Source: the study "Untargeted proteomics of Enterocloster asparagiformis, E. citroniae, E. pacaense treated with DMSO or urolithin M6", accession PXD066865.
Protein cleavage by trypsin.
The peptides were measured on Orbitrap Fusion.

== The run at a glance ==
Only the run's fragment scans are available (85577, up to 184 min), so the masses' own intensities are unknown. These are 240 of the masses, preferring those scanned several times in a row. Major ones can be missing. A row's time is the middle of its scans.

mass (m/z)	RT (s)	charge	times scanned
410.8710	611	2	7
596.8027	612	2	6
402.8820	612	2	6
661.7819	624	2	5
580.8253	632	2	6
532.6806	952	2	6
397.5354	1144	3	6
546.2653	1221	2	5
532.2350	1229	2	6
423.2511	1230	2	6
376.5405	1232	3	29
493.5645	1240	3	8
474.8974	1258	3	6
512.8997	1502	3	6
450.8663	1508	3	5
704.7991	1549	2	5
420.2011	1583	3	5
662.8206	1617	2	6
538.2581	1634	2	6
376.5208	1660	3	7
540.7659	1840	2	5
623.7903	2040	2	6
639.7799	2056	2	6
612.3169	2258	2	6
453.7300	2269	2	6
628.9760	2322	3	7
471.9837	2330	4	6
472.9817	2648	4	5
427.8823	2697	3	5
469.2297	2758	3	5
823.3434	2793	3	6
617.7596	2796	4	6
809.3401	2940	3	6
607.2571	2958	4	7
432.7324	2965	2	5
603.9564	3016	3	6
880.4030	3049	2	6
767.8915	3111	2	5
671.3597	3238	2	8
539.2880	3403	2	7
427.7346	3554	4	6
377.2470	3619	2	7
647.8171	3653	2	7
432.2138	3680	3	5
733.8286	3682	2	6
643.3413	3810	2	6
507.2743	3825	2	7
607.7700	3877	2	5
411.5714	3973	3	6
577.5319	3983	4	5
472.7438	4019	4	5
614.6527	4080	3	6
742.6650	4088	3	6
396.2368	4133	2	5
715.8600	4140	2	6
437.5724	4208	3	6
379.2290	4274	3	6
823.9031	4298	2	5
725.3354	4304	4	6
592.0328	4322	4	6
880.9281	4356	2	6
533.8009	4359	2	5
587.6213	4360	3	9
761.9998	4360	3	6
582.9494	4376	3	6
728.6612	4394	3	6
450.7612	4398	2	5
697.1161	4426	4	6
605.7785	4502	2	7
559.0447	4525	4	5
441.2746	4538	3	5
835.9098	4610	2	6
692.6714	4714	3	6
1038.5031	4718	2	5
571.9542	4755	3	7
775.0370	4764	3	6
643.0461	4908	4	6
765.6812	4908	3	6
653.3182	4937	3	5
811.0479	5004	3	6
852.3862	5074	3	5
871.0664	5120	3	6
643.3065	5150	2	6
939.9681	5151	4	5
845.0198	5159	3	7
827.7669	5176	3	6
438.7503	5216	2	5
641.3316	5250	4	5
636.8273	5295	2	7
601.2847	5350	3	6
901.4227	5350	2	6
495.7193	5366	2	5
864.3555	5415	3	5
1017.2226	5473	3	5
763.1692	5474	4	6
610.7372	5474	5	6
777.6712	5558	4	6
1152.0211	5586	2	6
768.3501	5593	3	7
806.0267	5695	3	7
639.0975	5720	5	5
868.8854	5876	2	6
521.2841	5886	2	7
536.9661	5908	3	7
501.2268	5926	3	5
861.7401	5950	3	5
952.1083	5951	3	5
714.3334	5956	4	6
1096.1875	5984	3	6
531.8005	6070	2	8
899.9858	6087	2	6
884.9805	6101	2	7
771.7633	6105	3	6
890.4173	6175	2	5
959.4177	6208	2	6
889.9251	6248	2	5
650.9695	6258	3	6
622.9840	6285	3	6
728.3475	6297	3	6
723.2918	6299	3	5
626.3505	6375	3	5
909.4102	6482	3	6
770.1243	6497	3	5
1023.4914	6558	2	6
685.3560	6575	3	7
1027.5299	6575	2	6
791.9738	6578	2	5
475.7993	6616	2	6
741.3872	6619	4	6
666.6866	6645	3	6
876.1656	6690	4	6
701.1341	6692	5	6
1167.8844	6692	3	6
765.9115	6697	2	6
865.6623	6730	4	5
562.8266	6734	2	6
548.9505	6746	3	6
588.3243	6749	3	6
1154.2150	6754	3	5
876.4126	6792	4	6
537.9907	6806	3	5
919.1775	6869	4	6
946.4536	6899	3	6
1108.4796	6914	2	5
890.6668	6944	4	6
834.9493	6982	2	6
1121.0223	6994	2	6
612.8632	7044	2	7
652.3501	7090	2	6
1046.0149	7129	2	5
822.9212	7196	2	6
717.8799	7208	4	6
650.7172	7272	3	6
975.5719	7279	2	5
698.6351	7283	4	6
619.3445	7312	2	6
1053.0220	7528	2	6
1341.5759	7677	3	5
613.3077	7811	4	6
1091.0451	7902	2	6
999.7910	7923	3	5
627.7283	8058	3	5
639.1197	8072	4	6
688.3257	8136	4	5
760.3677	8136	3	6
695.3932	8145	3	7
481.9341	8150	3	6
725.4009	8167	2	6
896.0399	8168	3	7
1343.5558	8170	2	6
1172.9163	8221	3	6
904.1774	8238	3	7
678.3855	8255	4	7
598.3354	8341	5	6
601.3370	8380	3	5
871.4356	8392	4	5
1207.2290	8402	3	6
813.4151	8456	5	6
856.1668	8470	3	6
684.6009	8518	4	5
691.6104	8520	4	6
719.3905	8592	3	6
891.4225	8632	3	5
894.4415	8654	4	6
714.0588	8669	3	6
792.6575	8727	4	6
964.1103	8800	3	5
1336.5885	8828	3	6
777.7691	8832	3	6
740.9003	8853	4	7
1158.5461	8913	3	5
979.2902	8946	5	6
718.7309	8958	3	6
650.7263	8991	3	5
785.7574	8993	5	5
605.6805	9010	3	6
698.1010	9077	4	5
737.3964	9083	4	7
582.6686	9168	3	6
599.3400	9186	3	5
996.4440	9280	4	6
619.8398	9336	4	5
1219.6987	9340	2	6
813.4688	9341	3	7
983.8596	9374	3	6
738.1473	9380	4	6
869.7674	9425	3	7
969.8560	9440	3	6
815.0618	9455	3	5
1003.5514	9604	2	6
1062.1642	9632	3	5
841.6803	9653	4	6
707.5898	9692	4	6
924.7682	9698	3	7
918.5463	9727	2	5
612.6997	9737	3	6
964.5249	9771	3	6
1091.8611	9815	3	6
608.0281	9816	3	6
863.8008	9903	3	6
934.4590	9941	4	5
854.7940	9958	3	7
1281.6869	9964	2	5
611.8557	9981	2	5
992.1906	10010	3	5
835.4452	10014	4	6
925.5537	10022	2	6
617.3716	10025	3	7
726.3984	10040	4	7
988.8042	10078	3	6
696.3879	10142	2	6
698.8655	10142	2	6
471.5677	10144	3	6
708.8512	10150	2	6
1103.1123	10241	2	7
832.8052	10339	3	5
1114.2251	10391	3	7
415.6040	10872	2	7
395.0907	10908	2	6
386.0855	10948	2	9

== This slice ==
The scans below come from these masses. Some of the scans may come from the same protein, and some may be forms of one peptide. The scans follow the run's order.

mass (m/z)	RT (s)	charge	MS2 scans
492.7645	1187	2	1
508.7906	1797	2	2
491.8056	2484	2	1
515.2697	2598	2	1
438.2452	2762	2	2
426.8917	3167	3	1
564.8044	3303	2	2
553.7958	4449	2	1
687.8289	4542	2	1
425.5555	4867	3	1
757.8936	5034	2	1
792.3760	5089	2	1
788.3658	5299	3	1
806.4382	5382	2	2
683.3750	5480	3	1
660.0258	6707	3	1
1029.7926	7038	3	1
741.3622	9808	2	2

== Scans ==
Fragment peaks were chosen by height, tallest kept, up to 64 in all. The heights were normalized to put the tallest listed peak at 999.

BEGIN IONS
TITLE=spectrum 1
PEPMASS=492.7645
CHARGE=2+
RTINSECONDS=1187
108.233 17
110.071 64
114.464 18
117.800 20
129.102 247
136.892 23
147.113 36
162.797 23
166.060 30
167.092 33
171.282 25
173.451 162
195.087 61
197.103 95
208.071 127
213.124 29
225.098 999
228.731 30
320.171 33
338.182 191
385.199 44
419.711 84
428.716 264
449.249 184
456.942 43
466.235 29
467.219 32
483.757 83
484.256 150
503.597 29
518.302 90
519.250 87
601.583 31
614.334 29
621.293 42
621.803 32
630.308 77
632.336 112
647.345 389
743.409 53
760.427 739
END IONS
Top candidate: SHIENTRK
Confidence in the match: 0.99
Fragment annotation:
  147.11 y(1)
  518.30 y(4)
  647.35 y(5)
  760.43 y(6)
  449.25 y(7)++
  225.10 b(2)
  338.18 b(3)
  467.22 b(4)
  419.71 b(7)++
  129.10 y(1)-H2O
  743.41 y(6)-NH3
  320.17 b(3)-H2O
  197.10 a(2)
  483.76 p-H2O++
  484.26 p-NH3++
  110.07 immonium H

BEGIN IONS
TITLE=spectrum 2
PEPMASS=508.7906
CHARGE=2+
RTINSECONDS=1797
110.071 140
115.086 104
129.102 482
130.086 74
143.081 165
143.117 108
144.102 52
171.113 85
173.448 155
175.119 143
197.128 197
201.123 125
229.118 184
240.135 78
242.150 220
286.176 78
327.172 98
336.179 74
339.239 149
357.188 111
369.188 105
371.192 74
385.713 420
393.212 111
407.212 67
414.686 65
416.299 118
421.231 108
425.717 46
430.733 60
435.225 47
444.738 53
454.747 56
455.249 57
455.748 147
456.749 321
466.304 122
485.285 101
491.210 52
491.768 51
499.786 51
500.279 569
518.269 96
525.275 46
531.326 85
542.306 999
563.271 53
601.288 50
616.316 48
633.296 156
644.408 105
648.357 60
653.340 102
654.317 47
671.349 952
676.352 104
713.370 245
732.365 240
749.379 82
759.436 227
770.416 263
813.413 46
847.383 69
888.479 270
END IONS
Top candidate: KEDIDKIR
Confidence in the match: 0.98
Fragment annotation:
  175.12 y(1)
  416.30 y(3)
  531.33 y(4)
  644.41 y(5)
  759.44 y(6)
  888.48 y(7)
  444.74 y(7)++
  601.29 b(5)
  240.14 b(2)-H2O
  499.79 p-H2O++
  500.28 p-NH3++

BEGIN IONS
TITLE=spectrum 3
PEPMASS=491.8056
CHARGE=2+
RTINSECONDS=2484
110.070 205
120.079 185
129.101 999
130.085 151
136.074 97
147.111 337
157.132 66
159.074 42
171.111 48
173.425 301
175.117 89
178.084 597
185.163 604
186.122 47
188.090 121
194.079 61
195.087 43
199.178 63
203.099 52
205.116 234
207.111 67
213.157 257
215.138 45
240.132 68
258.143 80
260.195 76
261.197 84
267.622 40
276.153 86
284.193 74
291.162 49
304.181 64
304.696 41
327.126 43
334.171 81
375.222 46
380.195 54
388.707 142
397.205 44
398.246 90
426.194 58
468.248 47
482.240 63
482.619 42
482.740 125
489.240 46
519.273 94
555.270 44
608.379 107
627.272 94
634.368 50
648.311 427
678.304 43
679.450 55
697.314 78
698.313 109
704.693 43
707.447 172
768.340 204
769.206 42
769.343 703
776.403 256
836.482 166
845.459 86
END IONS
Top candidate: RIQPLVEK
Confidence in the match: 0.40
Fragment annotation:
  147.11 y(1)
  276.15 y(2)
  375.22 y(3)
  398.25 b(3)
  608.38 b(5)
  304.70 b(5)++
  707.45 b(6)
  836.48 b(7)
  129.10 y(1)-H2O
  130.09 y(1)-NH3
  258.14 y(2)-H2O
  679.45 a(6)

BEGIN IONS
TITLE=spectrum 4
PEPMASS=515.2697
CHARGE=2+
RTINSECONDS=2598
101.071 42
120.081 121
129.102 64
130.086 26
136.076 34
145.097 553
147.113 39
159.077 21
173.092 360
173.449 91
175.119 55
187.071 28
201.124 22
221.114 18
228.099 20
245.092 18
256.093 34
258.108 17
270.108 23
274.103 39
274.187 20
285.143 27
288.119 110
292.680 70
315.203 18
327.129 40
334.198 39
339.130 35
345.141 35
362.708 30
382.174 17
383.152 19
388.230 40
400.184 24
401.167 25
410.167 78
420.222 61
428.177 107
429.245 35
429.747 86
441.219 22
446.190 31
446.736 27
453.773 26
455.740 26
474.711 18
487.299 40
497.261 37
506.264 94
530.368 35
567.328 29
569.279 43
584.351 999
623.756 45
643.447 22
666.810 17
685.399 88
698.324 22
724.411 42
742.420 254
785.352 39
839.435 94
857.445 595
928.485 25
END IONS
Top candidate: TADGTPVNVR
Confidence in the match: 0.99
Fragment annotation:
  175.12 y(1)
  274.19 y(2)
  388.23 y(3)
  487.30 y(4)
  584.35 y(5)
  292.68 y(5)++
  685.40 y(6)
  742.42 y(7)
  857.45 y(8)
  928.49 y(9)
  173.09 b(2)
  288.12 b(3)
  345.14 b(4)
  446.19 b(5)
  567.33 y(5)-NH3
  334.20 y(6)-H2O++
  724.41 y(7)-H2O
  362.71 y(7)-H2O++
  839.44 y(8)-H2O
  420.22 y(8)-H2O++
  455.74 y(9)-H2O++
  270.11 b(3)-H2O
  327.13 b(4)-H2O
  428.18 b(5)-H2O
  145.10 a(2)
  506.26 p-H2O++
  159.08 int(GT)
  187.07 int(AD)
  256.09 int(DGT-H2O)
  274.10 int(DGT)

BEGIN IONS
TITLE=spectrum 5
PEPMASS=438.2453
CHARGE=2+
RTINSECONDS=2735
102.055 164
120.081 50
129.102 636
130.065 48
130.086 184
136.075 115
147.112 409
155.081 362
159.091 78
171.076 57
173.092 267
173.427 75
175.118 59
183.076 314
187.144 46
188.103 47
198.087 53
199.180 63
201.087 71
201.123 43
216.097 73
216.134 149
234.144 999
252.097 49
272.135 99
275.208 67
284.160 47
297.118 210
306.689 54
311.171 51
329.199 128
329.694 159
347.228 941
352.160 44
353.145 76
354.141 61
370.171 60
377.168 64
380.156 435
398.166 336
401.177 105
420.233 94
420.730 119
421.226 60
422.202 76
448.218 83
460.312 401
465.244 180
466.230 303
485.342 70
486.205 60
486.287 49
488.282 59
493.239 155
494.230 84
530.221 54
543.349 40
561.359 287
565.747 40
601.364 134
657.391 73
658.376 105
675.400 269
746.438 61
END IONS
Top candidate: EANTILSK
Confidence in the match: 0.99
Fragment annotation:
  147.11 y(1)
  234.14 y(2)
  347.23 y(3)
  460.31 y(4)
  561.36 y(5)
  675.40 y(6)
  746.44 y(7)
  201.09 b(2)
  129.10 y(1)-H2O
  130.09 y(1)-NH3
  216.13 y(2)-H2O
  543.35 y(5)-H2O
  657.39 y(6)-H2O
  658.38 y(6)-NH3
  329.20 y(6)-H2O++
  329.69 y(6)-NH3++
  183.08 b(2)-H2O
  297.12 b(3)-H2O
  398.17 b(4)-H2O
  102.06 a(1)
  173.09 a(2)
  188.10 int(NT-CO)
  198.09 int(NT-H2O)
  201.12 int(LS)
  216.10 int(NT)

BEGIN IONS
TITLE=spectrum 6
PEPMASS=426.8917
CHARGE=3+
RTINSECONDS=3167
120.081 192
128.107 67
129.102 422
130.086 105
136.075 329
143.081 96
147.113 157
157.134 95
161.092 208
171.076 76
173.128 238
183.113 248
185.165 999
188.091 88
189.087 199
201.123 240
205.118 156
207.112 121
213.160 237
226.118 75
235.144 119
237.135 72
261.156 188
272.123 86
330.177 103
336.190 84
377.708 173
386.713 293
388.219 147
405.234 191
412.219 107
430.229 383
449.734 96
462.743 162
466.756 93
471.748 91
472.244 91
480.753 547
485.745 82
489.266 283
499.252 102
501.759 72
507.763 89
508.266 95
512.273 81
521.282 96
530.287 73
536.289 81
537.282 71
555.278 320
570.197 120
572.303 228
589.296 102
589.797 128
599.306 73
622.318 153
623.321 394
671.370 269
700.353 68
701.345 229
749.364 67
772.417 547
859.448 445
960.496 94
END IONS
Top candidate: unknown

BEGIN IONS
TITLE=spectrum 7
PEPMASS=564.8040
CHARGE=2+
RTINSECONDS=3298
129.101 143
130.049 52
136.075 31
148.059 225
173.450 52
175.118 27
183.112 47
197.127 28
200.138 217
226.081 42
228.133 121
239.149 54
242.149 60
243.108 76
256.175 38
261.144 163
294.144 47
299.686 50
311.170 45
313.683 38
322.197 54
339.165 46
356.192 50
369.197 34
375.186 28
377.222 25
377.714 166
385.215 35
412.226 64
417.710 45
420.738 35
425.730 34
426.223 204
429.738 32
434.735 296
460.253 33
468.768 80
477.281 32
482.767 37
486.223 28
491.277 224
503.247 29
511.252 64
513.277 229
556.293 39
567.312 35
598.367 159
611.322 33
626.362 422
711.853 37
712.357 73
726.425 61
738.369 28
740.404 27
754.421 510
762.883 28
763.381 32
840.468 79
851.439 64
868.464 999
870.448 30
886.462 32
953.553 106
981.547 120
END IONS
Top candidate: VREQIQNIE
Confidence in the match: 0.99
Fragment annotation:
  148.06 y(1)
  261.14 y(2)
  375.19 y(3)
  503.25 y(4)
  256.18 b(2)
  385.22 b(3)
  513.28 b(4)
  626.36 b(5)
  313.68 b(5)++
  754.42 b(6)
  377.71 b(6)++
  868.46 b(7)
  434.74 b(7)++
  981.55 b(8)
  491.28 b(8)++
  130.05 y(1)-H2O
  486.22 y(4)-NH3
  239.15 b(2)-NH3
  369.20 b(6)-NH3++
  851.44 b(7)-NH3
  425.73 b(7)-H2O++
  426.22 b(7)-NH3++
  482.77 b(8)-NH3++
  598.37 a(5)
  726.43 a(6)
  840.47 a(7)
  953.55 a(8)
  556.29 p-NH3++
  200.14 int(NI-CO)
  228.13 int(NI)
  242.15 int(QI)
  243.11 int(QN)
  356.19 int(IQN)

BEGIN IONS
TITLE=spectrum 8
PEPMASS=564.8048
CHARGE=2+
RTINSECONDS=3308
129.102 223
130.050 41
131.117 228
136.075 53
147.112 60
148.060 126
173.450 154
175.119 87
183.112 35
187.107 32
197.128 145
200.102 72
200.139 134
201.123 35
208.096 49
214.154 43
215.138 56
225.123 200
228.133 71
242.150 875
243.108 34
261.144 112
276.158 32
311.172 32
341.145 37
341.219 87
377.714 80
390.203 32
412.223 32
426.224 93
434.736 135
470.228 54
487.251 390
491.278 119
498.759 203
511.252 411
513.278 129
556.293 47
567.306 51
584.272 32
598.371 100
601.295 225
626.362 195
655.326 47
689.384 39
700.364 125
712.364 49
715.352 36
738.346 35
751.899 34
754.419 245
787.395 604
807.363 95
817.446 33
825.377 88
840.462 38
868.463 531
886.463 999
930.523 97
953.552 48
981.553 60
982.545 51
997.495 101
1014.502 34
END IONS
Top candidate: IQVSVNPNEK as its M+1 isotope
Confidence in the match: 0.90
Fragment annotation:
  147.11 y(1)
  276.16 y(2)
  390.20 y(3)
  487.25 y(4)
  601.30 y(5)
  700.36 y(6)
  787.40 y(7)
  886.46 y(8)
  242.15 b(2)
  341.22 b(3)
  129.10 y(1)-H2O
  470.23 y(4)-NH3
  584.27 y(5)-NH3
  868.46 y(8)-H2O
  434.74 y(8)-H2O++
  997.50 y(9)-NH3
  498.76 y(9)-H2O++
  225.12 b(2)-NH3
  214.15 a(2)
  187.11 int(VS)
  200.14 int(QV-CO)
  228.13 int(QV)
  311.17 int(VNP)
  341.15 int(PNE)
Further peaks fit a co-eluting peptide: VREQIQNIE (2+, m/z 564.80): y(1) 148.06, y(2) 261.14, b(4) 513.28, b(5) 626.36, b(6) 754.42, b(8) 981.55

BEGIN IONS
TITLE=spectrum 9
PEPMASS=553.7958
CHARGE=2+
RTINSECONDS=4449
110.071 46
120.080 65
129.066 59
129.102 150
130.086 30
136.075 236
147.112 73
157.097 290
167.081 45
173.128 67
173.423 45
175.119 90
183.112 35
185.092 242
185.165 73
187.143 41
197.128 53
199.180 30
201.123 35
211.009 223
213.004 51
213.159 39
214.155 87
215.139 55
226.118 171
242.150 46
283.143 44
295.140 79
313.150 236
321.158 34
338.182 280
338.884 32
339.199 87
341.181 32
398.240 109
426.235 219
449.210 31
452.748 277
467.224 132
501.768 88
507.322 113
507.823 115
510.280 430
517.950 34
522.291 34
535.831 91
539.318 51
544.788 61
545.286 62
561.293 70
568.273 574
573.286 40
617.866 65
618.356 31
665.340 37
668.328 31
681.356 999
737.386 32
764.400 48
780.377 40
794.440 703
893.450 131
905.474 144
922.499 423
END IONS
Top candidate: SPQILTEYR
Confidence in the match: 0.99
Fragment annotation:
  175.12 y(1)
  338.18 y(2)
  467.22 y(3)
  568.27 y(4)
  681.36 y(5)
  341.18 y(5)++
  794.44 y(6)
  922.50 y(7)
  510.28 y(8)++
  185.09 b(2)
  313.15 b(3)
  426.24 b(4)
  539.32 b(5)
  321.16 y(2)-NH3
  449.21 y(3)-H2O
  905.47 y(7)-NH3
  452.75 y(7)-H2O++
  501.77 y(8)-NH3++
  167.08 b(2)-H2O
  295.14 b(3)-H2O
  522.29 b(5)-NH3
  157.10 a(2)
  398.24 a(4)
  544.79 p-H2O++
  545.29 p-NH3++
  187.14 int(LT-CO)
  197.13 int(LT-H2O)
  214.16 int(QI-CO)
  215.14 int(LT)
  226.12 int(PQ)
  242.15 int(QI)
  136.08 immonium Y

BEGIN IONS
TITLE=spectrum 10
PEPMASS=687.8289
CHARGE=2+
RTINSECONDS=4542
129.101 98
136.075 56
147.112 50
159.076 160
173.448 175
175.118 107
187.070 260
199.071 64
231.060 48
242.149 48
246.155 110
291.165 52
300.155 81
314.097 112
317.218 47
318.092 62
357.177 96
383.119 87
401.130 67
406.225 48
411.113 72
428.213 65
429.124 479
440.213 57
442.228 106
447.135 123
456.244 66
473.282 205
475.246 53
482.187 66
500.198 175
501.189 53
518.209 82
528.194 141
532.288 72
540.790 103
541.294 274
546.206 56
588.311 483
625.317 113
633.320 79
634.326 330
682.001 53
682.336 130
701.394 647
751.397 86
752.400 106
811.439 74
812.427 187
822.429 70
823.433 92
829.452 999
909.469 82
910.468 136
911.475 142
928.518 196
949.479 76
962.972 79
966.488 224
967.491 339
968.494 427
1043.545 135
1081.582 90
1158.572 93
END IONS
Top candidate: ESDDVQLDNIAR
Confidence in the match: 0.99
Fragment annotation:
  175.12 y(1)
  246.16 y(2)
  473.28 y(4)
  588.31 y(5)
  701.39 y(6)
  829.45 y(7)
  928.52 y(8)
  1043.55 y(9)
  1158.57 y(10)
  447.14 b(4)
  546.21 b(5)
  811.44 y(7)-H2O
  812.43 y(7)-NH3
  406.23 y(7)-H2O++
  199.07 b(2)-H2O
  314.10 b(3)-H2O
  429.12 b(4)-H2O
  528.19 b(5)-H2O
  518.21 a(5)
  231.06 int(DD)
  242.15 int(QL)
  318.09 int(SDD)
  357.18 int(QLD)
  456.24 int(DVQL)

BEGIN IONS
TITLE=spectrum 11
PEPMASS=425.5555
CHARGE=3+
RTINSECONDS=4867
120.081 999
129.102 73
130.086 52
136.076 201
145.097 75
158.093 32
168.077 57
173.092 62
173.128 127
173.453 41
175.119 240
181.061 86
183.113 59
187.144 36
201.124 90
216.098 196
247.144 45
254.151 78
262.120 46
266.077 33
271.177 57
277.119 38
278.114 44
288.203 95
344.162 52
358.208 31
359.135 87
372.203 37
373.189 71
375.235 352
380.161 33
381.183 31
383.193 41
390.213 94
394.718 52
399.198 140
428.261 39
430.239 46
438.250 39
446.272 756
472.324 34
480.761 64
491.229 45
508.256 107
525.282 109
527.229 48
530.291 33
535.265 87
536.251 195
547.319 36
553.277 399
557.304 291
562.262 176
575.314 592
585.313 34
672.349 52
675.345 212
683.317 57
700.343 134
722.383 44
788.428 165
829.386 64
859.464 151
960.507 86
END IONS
Top candidate: KFNYFEASIR
Confidence in the match: 0.99
Fragment annotation:
  175.12 y(1)
  288.20 y(2)
  375.24 y(3)
  446.27 y(4)
  575.31 y(5)
  722.38 y(6)
  390.21 b(3)
  553.28 b(4)
  700.34 b(5)
  829.39 b(6)
  158.09 y(1)-NH3
  271.18 y(2)-NH3
  358.21 y(3)-NH3
  428.26 y(4)-H2O
  557.30 y(5)-H2O
  372.20 b(3)-H2O
  373.19 b(3)-NH3
  535.27 b(4)-H2O
  536.25 b(4)-NH3
  683.32 b(5)-NH3
  525.28 a(4)
  672.35 a(5)
  173.13 int(SI-CO)
  183.11 int(SI-H2O)
  201.12 int(SI)
  262.12 int(FN)
  277.12 int(FE)
  278.11 int(NY)
  120.08 immonium F
  136.08 immonium Y

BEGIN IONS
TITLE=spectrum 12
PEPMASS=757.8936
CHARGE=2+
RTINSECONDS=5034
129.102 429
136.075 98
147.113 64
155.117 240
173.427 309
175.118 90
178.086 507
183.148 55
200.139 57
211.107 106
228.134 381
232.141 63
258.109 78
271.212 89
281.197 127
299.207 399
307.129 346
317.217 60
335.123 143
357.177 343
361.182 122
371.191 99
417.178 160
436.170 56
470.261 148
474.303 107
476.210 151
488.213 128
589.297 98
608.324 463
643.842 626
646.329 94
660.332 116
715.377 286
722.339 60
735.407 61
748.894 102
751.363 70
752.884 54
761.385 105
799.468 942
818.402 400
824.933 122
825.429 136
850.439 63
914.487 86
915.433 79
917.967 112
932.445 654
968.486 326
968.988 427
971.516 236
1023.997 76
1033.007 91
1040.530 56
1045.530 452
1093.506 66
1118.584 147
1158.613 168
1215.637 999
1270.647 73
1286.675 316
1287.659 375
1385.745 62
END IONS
Top candidate: VQELLNGTAIDEGR
Confidence in the match: 0.99
Fragment annotation:
  175.12 y(1)
  232.14 y(2)
  361.18 y(3)
  476.21 y(4)
  589.30 y(5)
  660.33 y(6)
  761.39 y(7)
  818.40 y(8)
  932.45 y(9)
  1045.53 y(10)
  1158.61 y(11)
  1287.66 y(12)
  228.13 b(2)
  357.18 b(3)
  470.26 b(4)
  211.11 b(2)-NH3
  200.14 a(2)
  748.89 p-H2O++
  371.19 int(QEL)
Further peaks fit a co-eluting peptide: KVAPFGDPVEVTVR (2+, m/z 757.42): b(3) 299.21, y(4) 474.30, b(7) 715.38, y(7) 799.47, y(9) 971.52, y(10) 1118.58, y(11) 1215.64, y(12) 1286.68, y(13) 1385.75

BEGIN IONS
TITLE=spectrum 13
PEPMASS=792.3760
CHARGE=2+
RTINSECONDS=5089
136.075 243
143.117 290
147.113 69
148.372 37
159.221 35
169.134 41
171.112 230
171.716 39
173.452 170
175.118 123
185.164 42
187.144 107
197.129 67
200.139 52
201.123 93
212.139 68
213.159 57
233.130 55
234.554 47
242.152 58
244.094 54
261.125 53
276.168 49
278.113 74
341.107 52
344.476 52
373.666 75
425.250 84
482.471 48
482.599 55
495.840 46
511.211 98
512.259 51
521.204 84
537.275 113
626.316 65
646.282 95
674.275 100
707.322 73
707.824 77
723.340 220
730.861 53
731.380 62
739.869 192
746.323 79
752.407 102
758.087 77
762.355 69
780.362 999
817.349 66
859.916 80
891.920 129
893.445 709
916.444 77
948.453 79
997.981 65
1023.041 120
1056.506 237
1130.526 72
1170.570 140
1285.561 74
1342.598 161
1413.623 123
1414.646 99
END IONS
Top candidate: AVAGDNYLGGENFTR
Confidence in the match: 0.99
Fragment annotation:
  175.12 y(1)
  276.17 y(2)
  537.28 y(4)
  723.34 y(6)
  780.36 y(7)
  893.45 y(8)
  1056.51 y(9)
  1170.57 y(10)
  1285.56 y(11)
  1342.60 y(12)
  1413.62 y(13)
  707.32 y(13)++
  171.11 b(2)
  242.15 b(3)
  762.36 y(7)-H2O
  511.21 b(6)-NH3
  674.28 b(7)-NH3
  143.12 a(2)
  244.09 int(EN)
  278.11 int(NY)
  136.08 immonium Y
  707.82 y(13)++ isotope

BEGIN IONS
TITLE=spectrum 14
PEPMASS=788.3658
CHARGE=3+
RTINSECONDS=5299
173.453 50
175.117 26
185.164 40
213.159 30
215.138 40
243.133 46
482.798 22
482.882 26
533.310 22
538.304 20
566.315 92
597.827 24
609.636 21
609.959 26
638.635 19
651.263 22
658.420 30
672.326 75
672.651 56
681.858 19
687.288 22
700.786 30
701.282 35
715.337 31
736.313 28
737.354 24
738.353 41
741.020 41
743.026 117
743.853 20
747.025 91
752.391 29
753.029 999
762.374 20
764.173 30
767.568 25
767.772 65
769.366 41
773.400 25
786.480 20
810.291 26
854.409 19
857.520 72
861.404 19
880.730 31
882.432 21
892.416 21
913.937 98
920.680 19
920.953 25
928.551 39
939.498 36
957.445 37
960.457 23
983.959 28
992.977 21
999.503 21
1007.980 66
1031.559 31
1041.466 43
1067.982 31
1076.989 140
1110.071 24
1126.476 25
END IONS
Top candidate: none found

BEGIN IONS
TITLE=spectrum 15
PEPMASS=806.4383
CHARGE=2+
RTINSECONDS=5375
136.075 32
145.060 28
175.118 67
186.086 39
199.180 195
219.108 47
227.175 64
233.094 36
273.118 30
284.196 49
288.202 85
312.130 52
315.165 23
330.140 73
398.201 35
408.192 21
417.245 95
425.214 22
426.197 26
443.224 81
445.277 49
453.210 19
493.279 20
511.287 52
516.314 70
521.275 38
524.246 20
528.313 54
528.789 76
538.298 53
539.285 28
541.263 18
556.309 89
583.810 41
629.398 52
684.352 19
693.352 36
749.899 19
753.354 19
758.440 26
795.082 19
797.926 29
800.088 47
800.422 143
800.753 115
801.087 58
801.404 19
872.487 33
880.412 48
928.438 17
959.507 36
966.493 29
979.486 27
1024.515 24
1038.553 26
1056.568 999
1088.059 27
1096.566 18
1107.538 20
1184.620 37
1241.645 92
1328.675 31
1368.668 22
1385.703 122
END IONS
Top candidate: LIGSGQPSNEIVEIR
Confidence in the match: 0.99
Fragment annotation:
  175.12 y(1)
  288.20 y(2)
  417.25 y(3)
  516.31 y(4)
  629.40 y(5)
  758.44 y(6)
  872.49 y(7)
  959.51 y(8)
  1056.57 y(9)
  528.79 y(9)++
  1184.62 y(10)
  1241.65 y(11)
  1328.68 y(12)
  1385.70 y(13)
  693.35 y(13)++
  749.90 y(14)++
  227.18 b(2)
  284.20 b(3)
  556.31 b(6)
  1096.57 b(11)
  1038.55 y(9)-H2O
  583.81 y(10)-H2O++
  1368.67 y(13)-NH3
  684.35 y(13)-H2O++
  538.30 b(6)-H2O
  539.29 b(6)-NH3
  199.18 a(2)
  528.31 a(6)
  797.93 p-NH3++
  145.06 int(GS)
  186.09 int(GQ)
  273.12 int(SGQ)
  315.17 int(IGSG)
  330.14 int(GSGQ)
  541.26 int(PSNEI)

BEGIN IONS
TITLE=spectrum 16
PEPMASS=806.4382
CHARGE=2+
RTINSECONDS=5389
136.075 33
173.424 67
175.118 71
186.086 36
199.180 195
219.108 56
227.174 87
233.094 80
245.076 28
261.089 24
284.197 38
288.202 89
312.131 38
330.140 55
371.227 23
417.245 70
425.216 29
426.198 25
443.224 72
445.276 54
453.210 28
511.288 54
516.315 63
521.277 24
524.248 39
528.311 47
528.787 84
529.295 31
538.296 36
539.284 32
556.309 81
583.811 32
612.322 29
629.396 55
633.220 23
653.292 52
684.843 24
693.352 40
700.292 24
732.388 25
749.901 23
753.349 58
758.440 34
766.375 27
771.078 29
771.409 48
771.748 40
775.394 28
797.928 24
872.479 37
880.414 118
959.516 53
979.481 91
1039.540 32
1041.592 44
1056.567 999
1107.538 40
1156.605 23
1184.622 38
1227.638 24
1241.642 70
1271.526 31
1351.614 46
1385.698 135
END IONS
The same precursor as scan 15 and at about the same time. Recurring here: that scan's y(8), y(9), y(9)++, y(10), y(11), y(13), y(13)++ and y(14)++.
Top candidate: LIGSGQPSNEIVEIR
Confidence in the match: 0.99
Fragment annotation:
  175.12 y(1)
  288.20 y(2)
  417.25 y(3)
  516.32 y(4)
  629.40 y(5)
  758.44 y(6)
  872.48 y(7)
  959.52 y(8)
  1056.57 y(9)
  528.79 y(9)++
  1184.62 y(10)
  1241.64 y(11)
  1385.70 y(13)
  693.35 y(13)++
  749.90 y(14)++
  227.17 b(2)
  284.20 b(3)
  371.23 b(4)
  556.31 b(6)
  1039.54 y(9)-NH3
  583.81 y(10)-H2O++
  612.32 y(11)-H2O++
  684.84 y(13)-NH3++
  538.30 b(6)-H2O
  539.28 b(6)-NH3
  199.18 a(2)
  528.31 a(6)
  797.93 p-NH3++
  186.09 int(GQ)
  330.14 int(GSGQ)

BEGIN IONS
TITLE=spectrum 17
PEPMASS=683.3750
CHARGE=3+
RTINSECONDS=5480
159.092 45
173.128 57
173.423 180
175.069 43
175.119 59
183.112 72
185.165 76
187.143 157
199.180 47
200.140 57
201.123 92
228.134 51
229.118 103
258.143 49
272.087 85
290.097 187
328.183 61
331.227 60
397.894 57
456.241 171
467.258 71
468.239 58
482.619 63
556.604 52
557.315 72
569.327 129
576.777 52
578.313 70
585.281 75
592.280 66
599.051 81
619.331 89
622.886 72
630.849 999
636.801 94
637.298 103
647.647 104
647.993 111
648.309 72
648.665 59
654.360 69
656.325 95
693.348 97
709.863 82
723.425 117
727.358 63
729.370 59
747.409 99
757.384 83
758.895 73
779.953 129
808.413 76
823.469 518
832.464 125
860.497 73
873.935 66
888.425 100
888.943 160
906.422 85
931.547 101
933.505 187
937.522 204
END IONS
Top candidate: SSDLSISDKAIALKTEIEK
Confidence in the match: 0.90
Fragment annotation:
  619.33 y(5)
  860.50 y(7)
  931.55 y(8)
  723.43 y(13)++
  779.95 y(14)++
  823.47 y(15)++
  937.52 y(17)++
  654.36 y(18)+++
  175.07 b(2)
  290.10 b(3)
  258.14 y(2)-H2O
  272.09 b(3)-H2O
  585.28 b(6)-H2O

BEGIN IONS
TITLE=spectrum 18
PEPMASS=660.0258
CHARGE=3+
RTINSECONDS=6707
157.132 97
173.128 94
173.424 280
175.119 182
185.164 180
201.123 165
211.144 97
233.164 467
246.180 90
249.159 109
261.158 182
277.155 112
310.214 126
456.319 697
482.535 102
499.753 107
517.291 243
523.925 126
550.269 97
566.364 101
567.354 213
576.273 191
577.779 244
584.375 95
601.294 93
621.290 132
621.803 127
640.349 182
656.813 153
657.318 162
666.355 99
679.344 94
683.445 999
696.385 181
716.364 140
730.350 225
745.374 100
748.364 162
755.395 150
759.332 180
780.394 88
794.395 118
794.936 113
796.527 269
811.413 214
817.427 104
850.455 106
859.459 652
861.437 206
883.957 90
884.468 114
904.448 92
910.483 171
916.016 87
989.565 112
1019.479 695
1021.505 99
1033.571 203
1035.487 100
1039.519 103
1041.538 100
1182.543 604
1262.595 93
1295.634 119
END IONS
Top candidate: FLEGRDVSDYIVQPLVK
Confidence in the match: 0.99
Fragment annotation:
  246.18 y(2)
  456.32 y(4)
  584.38 y(5)
  683.45 y(6)
  796.53 y(7)
  794.94 y(14)++
  859.46 y(15)++
  261.16 b(2)
  817.43 b(7)
  904.45 b(8)
  1019.48 b(9)
  1182.54 b(10)
  1295.63 b(11)
  567.35 y(5)-NH3
  850.46 y(15)-H2O++
  233.16 a(2)
  211.14 int(PL)
  249.16 int(YI-CO)
  277.16 int(YI)
  310.21 int(PLV)

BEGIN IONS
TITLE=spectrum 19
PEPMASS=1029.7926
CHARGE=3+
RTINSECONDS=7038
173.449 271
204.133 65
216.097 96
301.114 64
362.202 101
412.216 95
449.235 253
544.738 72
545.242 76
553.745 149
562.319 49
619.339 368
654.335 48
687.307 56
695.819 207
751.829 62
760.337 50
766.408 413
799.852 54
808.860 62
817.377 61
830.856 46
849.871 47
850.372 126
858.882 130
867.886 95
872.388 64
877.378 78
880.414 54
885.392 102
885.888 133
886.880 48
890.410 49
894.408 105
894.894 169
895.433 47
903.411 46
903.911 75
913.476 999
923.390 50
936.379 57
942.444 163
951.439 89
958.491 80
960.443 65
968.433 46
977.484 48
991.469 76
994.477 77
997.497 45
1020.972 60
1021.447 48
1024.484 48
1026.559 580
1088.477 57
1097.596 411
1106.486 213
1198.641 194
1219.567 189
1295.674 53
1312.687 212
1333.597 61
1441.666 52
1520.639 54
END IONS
Top candidate: unidentified

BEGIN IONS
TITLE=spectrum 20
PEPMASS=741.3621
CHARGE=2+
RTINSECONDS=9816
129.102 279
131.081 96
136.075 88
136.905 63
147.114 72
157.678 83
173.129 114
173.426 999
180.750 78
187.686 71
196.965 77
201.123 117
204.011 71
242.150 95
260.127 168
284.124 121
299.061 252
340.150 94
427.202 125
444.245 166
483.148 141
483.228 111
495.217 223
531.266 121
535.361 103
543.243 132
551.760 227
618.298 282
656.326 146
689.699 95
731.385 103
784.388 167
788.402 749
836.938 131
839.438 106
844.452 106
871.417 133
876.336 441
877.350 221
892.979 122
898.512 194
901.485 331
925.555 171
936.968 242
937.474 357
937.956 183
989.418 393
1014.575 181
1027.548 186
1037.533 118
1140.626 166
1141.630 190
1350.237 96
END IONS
Top candidate: no reliable match

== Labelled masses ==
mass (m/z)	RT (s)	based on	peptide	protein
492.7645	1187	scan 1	SHIENTRK	YicC/YloC family endoribonuclease (A0ABV1DBA1)
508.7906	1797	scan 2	KEDIDKIR	Stage 0 sporulation protein A homolog (C0CX36)
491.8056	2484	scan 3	RIQPLVEK (only a guess)	Intracellular protease/amidase (A0ABV2G6D1), if the peptide is right
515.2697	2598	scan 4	TADGTPVNVR	Putative N-acetylmuramoyl-L-alanine amidase (C0CYL2)
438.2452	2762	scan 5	EANTILSK	YicC/YloC family endoribonuclease (A0ABV1DBA1)
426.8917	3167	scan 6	unknown	-
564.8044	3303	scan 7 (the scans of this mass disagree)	VREQIQNIE	YicC/YloC family endoribonuclease (A0ABV1DBA1)
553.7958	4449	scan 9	SPQILTEYR	YicC/YloC family endoribonuclease (A0ABV1DBA1)
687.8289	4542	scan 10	ESDDVQLDNIAR	Putative N-acetylmuramoyl-L-alanine amidase (C0CYL2)
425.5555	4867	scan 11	KFNYFEASIR	YicC/YloC family endoribonuclease (A0ABV1DBA1)
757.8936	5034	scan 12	VQELLNGTAIDEGR	YicC/YloC family endoribonuclease (A0ABV1DBA1)
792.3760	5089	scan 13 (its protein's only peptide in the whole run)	AVAGDNYLGGENFTR	Chaperone protein DnaK (C0D8Q0) (rests on one peptide)
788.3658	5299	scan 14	unknown	-
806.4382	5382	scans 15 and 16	LIGSGQPSNEIVEIR	Stage 0 sporulation protein A homolog (C0CX36)
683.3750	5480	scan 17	SSDLSISDKAIALKTEIEK	YicC/YloC family endoribonuclease (A0ABV1DBA1)
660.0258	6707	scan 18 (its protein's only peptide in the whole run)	FLEGRDVSDYIVQPLVK	Uncharacterized protein (C0CUD2) (rests on one peptide)
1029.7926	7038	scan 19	unknown	-
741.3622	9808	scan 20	unknown	-

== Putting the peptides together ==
- Scans 1, 5, 7, 9, 11, 12 and 17: 7 peptides of YicC/YloC family endoribonuclease (WMQ36_21990, A0ABV1DBA1, Enterocloster hominis). These scans cover residues 41-50, 177-185, 192-205, 228-235 and 257-292 of its 292 residues.
- Scans 2, 15 and 16: 2 peptides of Stage 0 sporulation protein A homolog (CLOSTASPAR_01557, C0CX36, [Clostridium] asparagiforme). These scans cover residues 82-89 and 122-136 of its 229 residues.
- Scans 4 and 10: 2 peptides of Putative N-acetylmuramoyl-L-alanine amidase (CLOSTASPAR_02088, C0CYL2, [Clostridium] asparagiforme). These scans cover residues 104-113 and 295-306 of its 427 residues.